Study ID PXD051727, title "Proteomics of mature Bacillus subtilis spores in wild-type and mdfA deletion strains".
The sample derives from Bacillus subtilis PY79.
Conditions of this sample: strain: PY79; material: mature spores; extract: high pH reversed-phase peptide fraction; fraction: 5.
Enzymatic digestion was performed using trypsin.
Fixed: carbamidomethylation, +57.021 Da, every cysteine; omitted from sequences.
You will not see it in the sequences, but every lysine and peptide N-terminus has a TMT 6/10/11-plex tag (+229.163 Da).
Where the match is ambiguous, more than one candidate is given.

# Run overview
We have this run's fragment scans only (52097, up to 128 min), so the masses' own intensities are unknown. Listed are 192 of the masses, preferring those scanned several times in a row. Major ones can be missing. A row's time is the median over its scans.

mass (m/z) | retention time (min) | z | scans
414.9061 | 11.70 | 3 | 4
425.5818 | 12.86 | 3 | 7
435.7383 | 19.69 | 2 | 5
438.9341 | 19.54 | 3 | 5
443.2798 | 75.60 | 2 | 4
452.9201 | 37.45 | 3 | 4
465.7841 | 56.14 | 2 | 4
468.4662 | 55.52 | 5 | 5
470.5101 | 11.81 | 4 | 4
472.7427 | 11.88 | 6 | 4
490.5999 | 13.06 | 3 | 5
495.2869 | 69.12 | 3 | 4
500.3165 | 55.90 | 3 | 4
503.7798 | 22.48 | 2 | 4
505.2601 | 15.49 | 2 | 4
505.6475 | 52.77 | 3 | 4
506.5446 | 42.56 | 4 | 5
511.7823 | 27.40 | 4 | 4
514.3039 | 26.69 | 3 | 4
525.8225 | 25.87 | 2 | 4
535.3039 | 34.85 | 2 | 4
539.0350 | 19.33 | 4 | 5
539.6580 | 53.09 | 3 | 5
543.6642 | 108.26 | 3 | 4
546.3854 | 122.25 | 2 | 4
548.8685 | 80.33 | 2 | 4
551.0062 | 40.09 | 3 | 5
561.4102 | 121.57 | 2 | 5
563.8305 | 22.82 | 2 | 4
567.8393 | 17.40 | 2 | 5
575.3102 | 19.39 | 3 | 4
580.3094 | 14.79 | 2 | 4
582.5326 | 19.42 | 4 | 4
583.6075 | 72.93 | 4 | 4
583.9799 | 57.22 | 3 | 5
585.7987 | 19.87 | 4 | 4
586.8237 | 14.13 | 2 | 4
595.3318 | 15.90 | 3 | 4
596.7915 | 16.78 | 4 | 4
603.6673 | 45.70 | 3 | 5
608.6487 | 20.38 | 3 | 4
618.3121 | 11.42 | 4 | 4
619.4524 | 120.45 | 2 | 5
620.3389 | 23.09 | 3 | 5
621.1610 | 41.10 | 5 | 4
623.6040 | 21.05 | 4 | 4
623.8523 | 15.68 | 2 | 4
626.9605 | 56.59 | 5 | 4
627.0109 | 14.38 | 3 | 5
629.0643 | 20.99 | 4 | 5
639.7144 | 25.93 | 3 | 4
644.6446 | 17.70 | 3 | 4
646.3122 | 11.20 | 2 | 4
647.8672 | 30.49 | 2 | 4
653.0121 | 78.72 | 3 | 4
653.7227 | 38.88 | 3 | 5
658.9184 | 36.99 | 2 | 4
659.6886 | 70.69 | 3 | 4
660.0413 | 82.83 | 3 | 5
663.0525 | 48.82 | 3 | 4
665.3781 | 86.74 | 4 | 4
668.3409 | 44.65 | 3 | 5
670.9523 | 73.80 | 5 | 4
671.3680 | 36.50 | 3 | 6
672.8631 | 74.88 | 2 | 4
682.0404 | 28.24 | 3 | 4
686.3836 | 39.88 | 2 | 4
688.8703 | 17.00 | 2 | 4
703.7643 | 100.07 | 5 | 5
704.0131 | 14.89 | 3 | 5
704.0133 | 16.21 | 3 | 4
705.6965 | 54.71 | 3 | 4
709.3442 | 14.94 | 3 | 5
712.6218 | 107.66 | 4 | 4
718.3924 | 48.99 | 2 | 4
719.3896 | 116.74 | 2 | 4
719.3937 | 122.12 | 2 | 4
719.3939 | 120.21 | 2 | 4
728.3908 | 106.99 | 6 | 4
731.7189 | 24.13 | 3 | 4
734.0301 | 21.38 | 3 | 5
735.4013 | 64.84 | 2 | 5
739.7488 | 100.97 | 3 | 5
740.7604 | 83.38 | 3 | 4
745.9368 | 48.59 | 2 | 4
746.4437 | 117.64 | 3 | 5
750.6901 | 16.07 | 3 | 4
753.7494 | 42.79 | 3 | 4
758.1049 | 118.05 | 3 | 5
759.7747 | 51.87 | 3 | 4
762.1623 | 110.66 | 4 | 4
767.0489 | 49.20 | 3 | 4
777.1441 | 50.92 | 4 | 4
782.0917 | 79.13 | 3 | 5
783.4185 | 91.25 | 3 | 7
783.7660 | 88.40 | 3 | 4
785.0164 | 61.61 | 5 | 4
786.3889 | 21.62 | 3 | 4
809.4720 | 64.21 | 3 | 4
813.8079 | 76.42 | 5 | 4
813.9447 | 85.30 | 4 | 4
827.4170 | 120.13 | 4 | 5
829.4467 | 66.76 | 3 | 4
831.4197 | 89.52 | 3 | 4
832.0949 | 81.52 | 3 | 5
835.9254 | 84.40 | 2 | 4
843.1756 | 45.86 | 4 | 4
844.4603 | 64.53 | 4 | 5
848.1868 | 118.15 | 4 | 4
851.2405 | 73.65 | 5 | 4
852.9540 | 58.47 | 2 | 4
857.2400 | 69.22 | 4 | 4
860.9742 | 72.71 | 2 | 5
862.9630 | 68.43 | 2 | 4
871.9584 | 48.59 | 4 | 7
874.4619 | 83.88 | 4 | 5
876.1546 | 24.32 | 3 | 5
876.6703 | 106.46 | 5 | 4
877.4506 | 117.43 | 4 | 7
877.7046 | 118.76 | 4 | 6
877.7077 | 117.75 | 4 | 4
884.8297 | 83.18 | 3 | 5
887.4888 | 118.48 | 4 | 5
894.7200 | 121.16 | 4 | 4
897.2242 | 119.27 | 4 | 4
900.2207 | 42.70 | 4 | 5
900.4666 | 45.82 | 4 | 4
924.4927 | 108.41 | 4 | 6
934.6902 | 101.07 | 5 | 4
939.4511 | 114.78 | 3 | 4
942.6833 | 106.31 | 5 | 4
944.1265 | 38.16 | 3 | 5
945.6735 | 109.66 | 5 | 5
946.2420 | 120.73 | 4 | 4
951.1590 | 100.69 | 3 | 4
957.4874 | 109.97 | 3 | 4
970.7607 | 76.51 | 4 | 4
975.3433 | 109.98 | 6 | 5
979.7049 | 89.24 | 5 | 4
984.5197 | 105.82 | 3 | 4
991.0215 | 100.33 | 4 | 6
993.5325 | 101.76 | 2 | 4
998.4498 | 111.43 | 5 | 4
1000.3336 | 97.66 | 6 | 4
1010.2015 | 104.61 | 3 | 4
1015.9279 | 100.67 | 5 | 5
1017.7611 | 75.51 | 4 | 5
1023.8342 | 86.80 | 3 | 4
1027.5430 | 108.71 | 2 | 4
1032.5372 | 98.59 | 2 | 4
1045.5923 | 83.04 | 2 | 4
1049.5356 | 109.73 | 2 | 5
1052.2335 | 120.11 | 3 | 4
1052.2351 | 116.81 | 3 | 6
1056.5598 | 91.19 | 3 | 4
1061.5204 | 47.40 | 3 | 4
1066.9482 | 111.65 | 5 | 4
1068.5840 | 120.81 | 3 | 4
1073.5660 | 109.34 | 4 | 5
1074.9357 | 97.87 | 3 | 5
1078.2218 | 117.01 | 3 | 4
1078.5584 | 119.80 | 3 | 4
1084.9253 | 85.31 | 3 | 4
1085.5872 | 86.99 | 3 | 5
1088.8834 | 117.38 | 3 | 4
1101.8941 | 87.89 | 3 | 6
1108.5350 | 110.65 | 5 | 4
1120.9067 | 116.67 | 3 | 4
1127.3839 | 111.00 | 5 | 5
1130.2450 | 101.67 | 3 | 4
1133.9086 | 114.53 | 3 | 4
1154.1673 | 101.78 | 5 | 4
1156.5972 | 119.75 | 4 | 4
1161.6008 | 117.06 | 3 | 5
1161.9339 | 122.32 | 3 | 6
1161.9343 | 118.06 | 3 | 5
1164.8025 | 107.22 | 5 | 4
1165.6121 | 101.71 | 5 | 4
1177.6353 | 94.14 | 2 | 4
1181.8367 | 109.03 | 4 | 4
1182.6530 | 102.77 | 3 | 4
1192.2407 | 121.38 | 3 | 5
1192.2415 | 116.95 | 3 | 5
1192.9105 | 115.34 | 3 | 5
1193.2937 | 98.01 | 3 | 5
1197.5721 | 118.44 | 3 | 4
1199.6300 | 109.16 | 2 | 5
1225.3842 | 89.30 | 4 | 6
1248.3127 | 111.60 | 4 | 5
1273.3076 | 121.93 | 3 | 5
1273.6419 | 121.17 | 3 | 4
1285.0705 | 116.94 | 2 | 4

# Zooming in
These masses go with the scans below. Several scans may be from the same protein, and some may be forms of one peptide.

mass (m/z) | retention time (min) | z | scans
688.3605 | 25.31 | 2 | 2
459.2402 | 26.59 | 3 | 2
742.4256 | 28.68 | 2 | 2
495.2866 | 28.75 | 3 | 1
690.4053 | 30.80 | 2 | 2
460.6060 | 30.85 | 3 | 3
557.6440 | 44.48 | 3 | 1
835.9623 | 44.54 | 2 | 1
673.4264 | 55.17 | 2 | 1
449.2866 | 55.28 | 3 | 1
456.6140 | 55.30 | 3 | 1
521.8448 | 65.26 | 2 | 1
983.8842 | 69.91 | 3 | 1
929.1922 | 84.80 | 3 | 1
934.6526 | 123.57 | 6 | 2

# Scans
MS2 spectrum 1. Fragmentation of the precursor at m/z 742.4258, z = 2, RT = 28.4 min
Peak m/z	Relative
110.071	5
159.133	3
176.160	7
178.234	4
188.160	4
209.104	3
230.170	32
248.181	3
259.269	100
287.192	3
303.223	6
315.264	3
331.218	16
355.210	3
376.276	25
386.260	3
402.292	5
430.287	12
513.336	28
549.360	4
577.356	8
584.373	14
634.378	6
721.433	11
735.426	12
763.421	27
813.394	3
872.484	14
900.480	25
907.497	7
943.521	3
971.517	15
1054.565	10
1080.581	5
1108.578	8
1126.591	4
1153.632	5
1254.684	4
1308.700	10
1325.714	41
Ranking: {"TVFGEHAHK": 0.99}
Source protein: 3-oxoacyl-[acyl-carrier-protein] synthase 2 (fabF, O34340)
Peak identities: 376.276 [y1], 513.336 [y2], 584.373 [y3], 721.433 [y4], 907.497 [y6], 1054.565 [y7], 1153.632 [y8], 331.218 [b1], 430.287 [b2], 577.356 [b3], 634.378 [b4], 763.421 [b5], 900.480 [b6], 971.517 [b7], 1108.578 [b8], 303.223 [a1], 402.292 [a2], 549.360 [a3], 735.426 [a5], 872.484 [a6], 943.521 [a7], 1080.581 [a8], 209.104 [HA internal], 110.071 [immonium H], 230.170 [intact tag]

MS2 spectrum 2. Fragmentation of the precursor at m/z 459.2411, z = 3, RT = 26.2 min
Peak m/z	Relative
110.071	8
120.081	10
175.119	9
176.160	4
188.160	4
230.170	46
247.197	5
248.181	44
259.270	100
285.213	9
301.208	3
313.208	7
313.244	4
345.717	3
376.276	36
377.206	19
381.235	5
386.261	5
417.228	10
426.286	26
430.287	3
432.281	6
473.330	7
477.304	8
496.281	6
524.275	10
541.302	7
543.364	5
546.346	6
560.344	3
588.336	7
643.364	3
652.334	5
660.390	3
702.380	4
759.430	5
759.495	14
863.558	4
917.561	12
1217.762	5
Ranking: {"M[Oxidation]FQNSM[Oxidation]K": 0.99}
Source protein: 2-oxoglutarate dehydrogenase E1 component (odhA, P23129)
Peak identities: 376.276 [y1], 377.206 [b1], 524.275 [b2], 652.334 [b3], 546.346 [y3-64], 660.390 [y4-64], 588.336 [b3-64], 702.380 [b4-64], 496.281 [a2], 120.081 [immonium F], 230.170 [intact tag]

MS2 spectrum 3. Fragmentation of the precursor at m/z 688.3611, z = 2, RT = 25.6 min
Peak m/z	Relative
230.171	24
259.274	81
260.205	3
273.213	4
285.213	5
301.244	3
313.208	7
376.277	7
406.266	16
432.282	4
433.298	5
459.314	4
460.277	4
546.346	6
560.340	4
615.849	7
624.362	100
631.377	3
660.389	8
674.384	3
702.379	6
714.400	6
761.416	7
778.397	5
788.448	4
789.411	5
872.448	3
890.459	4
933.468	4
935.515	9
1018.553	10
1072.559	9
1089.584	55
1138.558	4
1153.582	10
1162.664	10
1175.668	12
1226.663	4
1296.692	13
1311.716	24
Ranking: {"M[Oxidation]FQNSM[Oxidation]K": 0.60}
Source protein: 2-oxoglutarate dehydrogenase E1 component (odhA, P23129), if the peptide is right
Peak identities: 376.277 [y1], 459.314 [y2-64], 546.346 [y3-64], 660.389 [y4-64], 788.448 [y5-64], 935.515 [y6-64], 460.277 [b2-64], 702.379 [b4-64], 789.411 [b5-64], 230.171 [intact tag]

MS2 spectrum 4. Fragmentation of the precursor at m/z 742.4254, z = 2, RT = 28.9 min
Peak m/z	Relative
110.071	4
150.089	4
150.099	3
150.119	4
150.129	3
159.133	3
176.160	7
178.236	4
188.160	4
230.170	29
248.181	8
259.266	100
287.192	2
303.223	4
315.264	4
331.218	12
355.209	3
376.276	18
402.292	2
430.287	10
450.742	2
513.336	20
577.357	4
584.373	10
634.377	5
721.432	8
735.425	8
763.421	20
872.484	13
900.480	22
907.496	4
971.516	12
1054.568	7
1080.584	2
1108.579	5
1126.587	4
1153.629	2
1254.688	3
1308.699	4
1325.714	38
Same precursor as scan 1. The peaks in common include that scan's b8, y1, y2, y3, y4, y6, y7 and y8.
Ranking: {"TVFGEHAHK": 0.99}
Source protein: 3-oxoacyl-[acyl-carrier-protein] synthase 2 (fabF, O34340)
Peak identities: 376.276 [y1], 513.336 [y2], 584.373 [y3], 721.432 [y4], 907.496 [y6], 1054.568 [y7], 1153.629 [y8], 331.218 [b1], 430.287 [b2], 577.357 [b3], 634.377 [b4], 763.421 [b5], 900.480 [b6], 450.742 [b6^2], 971.516 [b7], 1108.579 [b8], 303.223 [a1], 402.292 [a2], 735.425 [a5], 872.484 [a6], 1080.584 [a8], 110.071 [immonium H], 230.170 [intact tag]

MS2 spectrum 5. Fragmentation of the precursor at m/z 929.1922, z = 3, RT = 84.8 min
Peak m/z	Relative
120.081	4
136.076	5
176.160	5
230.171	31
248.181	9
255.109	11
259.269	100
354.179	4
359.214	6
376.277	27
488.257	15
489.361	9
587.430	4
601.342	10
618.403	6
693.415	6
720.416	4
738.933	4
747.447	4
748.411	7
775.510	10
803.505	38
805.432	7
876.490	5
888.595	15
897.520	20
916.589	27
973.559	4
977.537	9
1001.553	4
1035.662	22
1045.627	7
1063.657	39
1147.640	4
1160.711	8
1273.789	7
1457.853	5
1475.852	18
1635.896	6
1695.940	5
Ranking: {"KSELFPLSDYGLTEEEIK": 0.99}
Source protein: 2-oxoglutarate dehydrogenase E1 component (odhA, P23129)
Peak identities: 376.277 [y1], 489.361 [y2], 618.403 [y3], 747.447 [y4], 876.490 [y5], 977.537 [y6], 1147.640 [y8], 587.430 [b1], 803.505 [b3], 916.589 [b4], 1063.657 [b5], 1160.711 [b6], 1273.789 [b7], 1475.852 [b9], 1695.940 [b11], 1457.853 [b9-18], 775.510 [a3], 888.595 [a4], 1035.662 [a5], 120.081 [immonium F], 136.076 [immonium Y], 230.171 [intact tag]

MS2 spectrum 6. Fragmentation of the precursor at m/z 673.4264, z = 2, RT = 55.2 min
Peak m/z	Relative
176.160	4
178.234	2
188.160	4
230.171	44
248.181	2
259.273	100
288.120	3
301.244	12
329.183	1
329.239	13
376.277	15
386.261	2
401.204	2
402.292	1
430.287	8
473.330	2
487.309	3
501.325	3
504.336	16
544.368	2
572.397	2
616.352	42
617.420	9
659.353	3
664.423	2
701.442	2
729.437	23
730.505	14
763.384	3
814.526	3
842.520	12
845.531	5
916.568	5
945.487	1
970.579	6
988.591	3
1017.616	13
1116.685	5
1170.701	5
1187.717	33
Ranking: {"VTADLIQK": 0.99}
Source protein: 2-oxoglutarate dehydrogenase E1 component (odhA, P23129)
Peak identities: 376.277 [y1], 504.336 [y2], 617.420 [y3], 730.505 [y4], 845.531 [y5], 916.568 [y6], 1017.616 [y7], 329.239 [b1], 430.287 [b2], 501.325 [b3], 616.352 [b4], 729.437 [b5], 842.520 [b6], 970.579 [b7], 487.309 [y2-17], 301.244 [a1], 402.292 [a2], 473.330 [a3], 701.442 [a5], 814.526 [a6], 664.423 [precursor-18^2], 288.120 [TAD internal], 401.204 [TADL internal], 230.171 [intact tag]

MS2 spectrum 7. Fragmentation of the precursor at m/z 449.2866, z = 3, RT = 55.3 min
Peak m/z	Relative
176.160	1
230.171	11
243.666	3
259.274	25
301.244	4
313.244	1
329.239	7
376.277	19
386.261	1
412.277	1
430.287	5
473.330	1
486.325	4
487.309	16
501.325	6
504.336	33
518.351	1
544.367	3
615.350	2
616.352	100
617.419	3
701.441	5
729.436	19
Same neutral mass as scan 6, in a different charge state and at about the same time. The peaks in common include scan 6's b1, b2, b3, b4, b5, y1, y2 and y3.
Ranking: {"VTADLIQK": 0.99}
Source protein: 2-oxoglutarate dehydrogenase E1 component (odhA, P23129)
Peak identities: 376.277 [y1], 504.336 [y2], 617.419 [y3], 329.239 [b1], 430.287 [b2], 501.325 [b3], 616.352 [b4], 729.436 [b5], 486.325 [y2-18], 487.309 [y2-17], 412.277 [b2-18], 301.244 [a1], 473.330 [a3], 701.441 [a5], 230.171 [intact tag]

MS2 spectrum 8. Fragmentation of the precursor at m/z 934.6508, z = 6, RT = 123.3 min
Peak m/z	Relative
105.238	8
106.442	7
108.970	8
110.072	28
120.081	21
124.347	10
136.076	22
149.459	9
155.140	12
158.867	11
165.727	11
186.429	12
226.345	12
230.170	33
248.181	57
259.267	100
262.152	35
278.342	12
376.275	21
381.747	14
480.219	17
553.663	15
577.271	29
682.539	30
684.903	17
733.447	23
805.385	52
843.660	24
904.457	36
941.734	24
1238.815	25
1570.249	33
Ranking: unknown

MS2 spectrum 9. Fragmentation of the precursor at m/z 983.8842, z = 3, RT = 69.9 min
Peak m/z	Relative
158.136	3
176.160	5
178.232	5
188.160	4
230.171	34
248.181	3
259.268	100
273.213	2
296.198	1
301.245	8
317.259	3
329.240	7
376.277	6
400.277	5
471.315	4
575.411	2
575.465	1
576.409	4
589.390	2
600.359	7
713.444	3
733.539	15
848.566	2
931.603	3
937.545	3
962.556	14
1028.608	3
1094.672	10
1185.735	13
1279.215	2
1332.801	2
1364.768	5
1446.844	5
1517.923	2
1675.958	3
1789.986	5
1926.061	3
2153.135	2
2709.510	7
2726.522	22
Ranking: {"VAAELKDFNVEDYM[Oxidation]DKK selected as M+2": 0.99}
Source protein: 3-oxoacyl-[acyl-carrier-protein] synthase 2 (fabF, O34340)
Peak identities: 376.277 [y1], 733.539 [y2], 848.566 [y3], 329.240 [b1], 400.277 [b2], 471.315 [b3], 600.359 [b4], 713.444 [b5], 1185.735 [b7], 1332.801 [b8], 1446.844 [b9], 1789.986 [b12], 931.603 [y4-64], 1094.672 [y5-64], 301.245 [a1], 230.171 [intact tag]

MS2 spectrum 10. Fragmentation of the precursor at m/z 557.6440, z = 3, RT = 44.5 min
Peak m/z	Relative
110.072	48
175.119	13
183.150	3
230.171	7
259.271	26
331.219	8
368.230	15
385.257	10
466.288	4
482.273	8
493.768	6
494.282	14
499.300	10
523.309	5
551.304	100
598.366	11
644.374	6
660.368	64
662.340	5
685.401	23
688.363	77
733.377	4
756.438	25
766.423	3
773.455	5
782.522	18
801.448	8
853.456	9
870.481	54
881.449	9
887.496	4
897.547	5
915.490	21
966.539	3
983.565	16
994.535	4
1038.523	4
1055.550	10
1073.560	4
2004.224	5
Ranking: {"TYGHLNASVNPLR": 0.99}
Source protein: 2-oxoglutarate dehydrogenase E1 component (odhA, P23129)
Peak identities: 175.119 [y1], 385.257 [y3], 499.300 [y4], 598.366 [y5], 685.401 [y6], 756.438 [y7], 870.481 [y8], 983.565 [y9], 331.219 [b1], 494.282 [b2], 551.304 [b3], 688.363 [b4], 801.448 [b5], 915.490 [b6], 493.768 [b7^2], 1073.560 [b8], 368.230 [y3-17], 482.273 [y4-17], 853.456 [y8-17], 966.539 [y9-17], 662.340 [y12-17^2], 1055.550 [b8-18], 466.288 [a2], 523.309 [a3], 660.368 [a4], 773.455 [a5], 887.496 [a6], 110.072 [immonium H], 230.171 [intact tag]

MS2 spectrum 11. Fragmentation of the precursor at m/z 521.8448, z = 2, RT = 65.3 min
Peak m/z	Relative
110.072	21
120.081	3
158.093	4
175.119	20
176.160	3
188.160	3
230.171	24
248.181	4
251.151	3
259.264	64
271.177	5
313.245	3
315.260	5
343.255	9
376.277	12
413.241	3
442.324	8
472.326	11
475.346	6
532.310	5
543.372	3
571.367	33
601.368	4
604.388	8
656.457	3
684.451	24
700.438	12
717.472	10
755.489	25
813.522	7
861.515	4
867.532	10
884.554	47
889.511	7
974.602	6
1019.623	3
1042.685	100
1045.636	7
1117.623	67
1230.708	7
Ranking: {"LVEIALR": 0.99}
Source protein: Methionine import system permease protein MetP (metP, O32168)
Peak identities: 175.119 [y1], 472.326 [y4], 601.368 [y5], 700.438 [y6], 343.255 [b1], 442.324 [b2], 571.367 [b3], 684.451 [b4], 755.489 [b5], 158.093 [y1-17], 271.177 [y2-17], 315.260 [a1], 543.372 [a3], 656.457 [a4], 1042.685 [precursor], 413.241 [VEIA internal], 230.171 [intact tag]

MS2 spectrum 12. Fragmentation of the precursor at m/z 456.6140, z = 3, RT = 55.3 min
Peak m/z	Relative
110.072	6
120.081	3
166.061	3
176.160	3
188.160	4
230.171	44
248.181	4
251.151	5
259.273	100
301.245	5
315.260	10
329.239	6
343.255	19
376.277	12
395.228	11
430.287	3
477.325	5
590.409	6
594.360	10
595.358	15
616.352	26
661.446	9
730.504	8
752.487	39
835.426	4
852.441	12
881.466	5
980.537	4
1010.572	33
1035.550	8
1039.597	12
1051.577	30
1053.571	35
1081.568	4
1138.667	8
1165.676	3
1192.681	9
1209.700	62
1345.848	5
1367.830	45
Ranking: {"VTADLIQK and a sodium ion in place of a proton (+21.982 Da), position not fixed by the fragments": 0.35}
Source protein: 2-oxoglutarate dehydrogenase E1 component (odhA, P23129), if the peptide is right
Peak identities: 376.277 [y1], 730.504 [y4], 1039.597 [y7], 329.239 [b1], 430.287 [b2], 301.245 [a1], 1367.830 [precursor], 230.171 [intact tag]

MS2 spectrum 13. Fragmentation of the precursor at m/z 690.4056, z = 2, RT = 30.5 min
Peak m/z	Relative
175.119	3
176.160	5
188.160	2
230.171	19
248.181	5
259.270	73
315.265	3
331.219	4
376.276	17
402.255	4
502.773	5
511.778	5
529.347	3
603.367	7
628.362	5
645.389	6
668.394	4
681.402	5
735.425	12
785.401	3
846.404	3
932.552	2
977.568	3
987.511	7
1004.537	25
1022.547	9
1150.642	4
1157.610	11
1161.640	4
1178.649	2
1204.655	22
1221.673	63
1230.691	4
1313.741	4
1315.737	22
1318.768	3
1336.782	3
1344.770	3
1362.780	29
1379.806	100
Ranking: {"TASRPFDK": 0.95}
Source protein: 3-oxoacyl-[acyl-carrier-protein] synthase 2 (fabF, O34340)
Peak identities: 376.276 [y1], 735.425 [y4], 331.219 [b1], 402.255 [b2], 645.389 [b4], 1004.537 [b7], 502.773 [b7^2], 628.362 [b4-17], 987.511 [b7-17], 681.402 [precursor-18^2], 1379.806 [precursor], 230.171 [intact tag]

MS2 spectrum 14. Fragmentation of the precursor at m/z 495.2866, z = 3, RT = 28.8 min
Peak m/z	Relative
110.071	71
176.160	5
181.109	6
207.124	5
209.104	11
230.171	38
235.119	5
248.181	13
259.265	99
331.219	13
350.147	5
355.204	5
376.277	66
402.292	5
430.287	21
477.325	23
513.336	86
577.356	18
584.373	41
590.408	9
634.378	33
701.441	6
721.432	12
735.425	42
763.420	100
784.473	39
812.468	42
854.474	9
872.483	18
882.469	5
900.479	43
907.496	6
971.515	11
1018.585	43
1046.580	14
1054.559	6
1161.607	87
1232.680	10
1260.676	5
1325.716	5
The same neutral mass as scan 1, at another charge and at about the same time. The peaks in common include scan 1's b6, b7, y1, y2, y3, y4, y6 and y7.
Ranking: {"TVFGEHAHK": 0.99}
Source protein: 3-oxoacyl-[acyl-carrier-protein] synthase 2 (fabF, O34340)
Peak identities: 376.277 [y1], 513.336 [y2], 584.373 [y3], 721.432 [y4], 907.496 [y6], 1054.559 [y7], 331.219 [b1], 430.287 [b2], 577.356 [b3], 634.378 [b4], 763.420 [b5], 900.479 [b6], 971.515 [b7], 882.469 [b6-18], 402.292 [a2], 735.425 [a5], 872.483 [a6], 181.109 [HA-28 internal], 209.104 [HA internal], 110.071 [immonium H], 230.171 [intact tag]

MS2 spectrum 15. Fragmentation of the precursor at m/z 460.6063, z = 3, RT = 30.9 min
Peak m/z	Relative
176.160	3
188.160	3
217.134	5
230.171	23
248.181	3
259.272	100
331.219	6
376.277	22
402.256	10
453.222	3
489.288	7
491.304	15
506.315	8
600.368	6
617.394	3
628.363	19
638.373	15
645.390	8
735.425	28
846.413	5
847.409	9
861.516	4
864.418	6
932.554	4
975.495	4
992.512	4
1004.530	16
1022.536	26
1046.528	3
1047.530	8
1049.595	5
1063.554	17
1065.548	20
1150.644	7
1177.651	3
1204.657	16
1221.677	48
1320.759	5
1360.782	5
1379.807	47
Same neutral mass as scan 13, at another charge and at about the same time. The peaks in common include scan 13's b1, b2, b4, b7, y1 and y4.
Ranking: {"TASRPFDK": 0.99}
Source protein: 3-oxoacyl-[acyl-carrier-protein] synthase 2 (fabF, O34340)
Peak identities: 376.277 [y1], 491.304 [y2], 638.373 [y3], 735.425 [y4], 1049.595 [y7], 331.219 [b1], 402.256 [b2], 489.288 [b3], 645.390 [b4], 1004.530 [b7], 628.363 [b4-17], 617.394 [a4], 1379.807 [precursor], 230.171 [intact tag]

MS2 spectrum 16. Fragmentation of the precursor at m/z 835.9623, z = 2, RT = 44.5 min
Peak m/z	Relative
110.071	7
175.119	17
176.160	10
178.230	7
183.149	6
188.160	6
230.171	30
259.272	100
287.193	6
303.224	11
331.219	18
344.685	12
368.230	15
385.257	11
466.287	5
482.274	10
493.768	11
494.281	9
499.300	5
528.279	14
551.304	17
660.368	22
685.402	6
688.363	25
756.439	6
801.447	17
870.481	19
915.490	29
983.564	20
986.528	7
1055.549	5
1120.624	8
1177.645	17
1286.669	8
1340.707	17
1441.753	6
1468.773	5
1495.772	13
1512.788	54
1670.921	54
Same neutral mass as scan 10, in a different charge state and at about the same time. Shared peaks include that scan's b7^2, y1, y3, y4, y6, y7, y8 and y9.
Ranking: {"TYGHLNASVNPLR": 0.99}
Source protein: 2-oxoglutarate dehydrogenase E1 component (odhA, P23129)
Peak identities: 175.119 [y1], 385.257 [y3], 499.300 [y4], 685.402 [y6], 756.439 [y7], 870.481 [y8], 983.564 [y9], 1120.624 [y10], 1177.645 [y11], 1340.707 [y12], 331.219 [b1], 494.281 [b2], 551.304 [b3], 688.363 [b4], 801.447 [b5], 915.490 [b6], 986.528 [b7], 493.768 [b7^2], 1286.669 [b10], 368.230 [y3-17], 482.274 [y4-17], 1055.549 [b8-18], 528.279 [b8-18^2], 303.224 [a1], 466.287 [a2], 660.368 [a4], 1670.921 [precursor], 110.071 [immonium H], 230.171 [intact tag]

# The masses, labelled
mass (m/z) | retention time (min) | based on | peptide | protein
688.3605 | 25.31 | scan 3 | M[Oxidation]FQNSM[Oxidation]K (uncertain) | odhA, if the peptide is right
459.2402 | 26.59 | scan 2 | M[Oxidation]FQNSM[Oxidation]K | odhA
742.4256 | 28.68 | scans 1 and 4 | TVFGEHAHK | fabF
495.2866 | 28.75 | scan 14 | TVFGEHAHK | fabF
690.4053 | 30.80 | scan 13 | TASRPFDK | fabF
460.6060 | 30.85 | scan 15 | TASRPFDK | fabF
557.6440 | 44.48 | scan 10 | TYGHLNASVNPLR | odhA
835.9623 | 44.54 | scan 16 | TYGHLNASVNPLR | odhA
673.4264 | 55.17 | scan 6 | VTADLIQK | odhA
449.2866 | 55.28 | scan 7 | VTADLIQK | odhA
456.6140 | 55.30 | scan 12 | VTADLIQK plus a sodium ion in place of a proton (+21.982 Da), site not determined (only a guess) | odhA, if the peptide is right
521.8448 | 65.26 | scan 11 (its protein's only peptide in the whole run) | LVEIALR | metP (rests on one peptide)
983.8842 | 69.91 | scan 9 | VAAELKDFNVEDYM[Oxidation]DKK selected as M+2 | fabF
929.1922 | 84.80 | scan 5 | KSELFPLSDYGLTEEEIK | odhA
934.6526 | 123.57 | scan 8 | unknown | -

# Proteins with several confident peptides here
- Scans 1, 4, 9, 13, 14 and 15: 3 peptides of 3-oxoacyl-[acyl-carrier-protein] synthase 2 (fabF, O34340). These scans cover residues 50-66, 217-224 and 320-328 of its 413 residues.
- Scans 2, 5, 6, 7, 10 and 16: 4 peptides of 2-oxoglutarate dehydrogenase E1 component (odhA, P23129). These scans cover residues 1-7, 67-74, 87-99 and 104-121 of its 944 residues. Scans 3 and 12 may belong here too.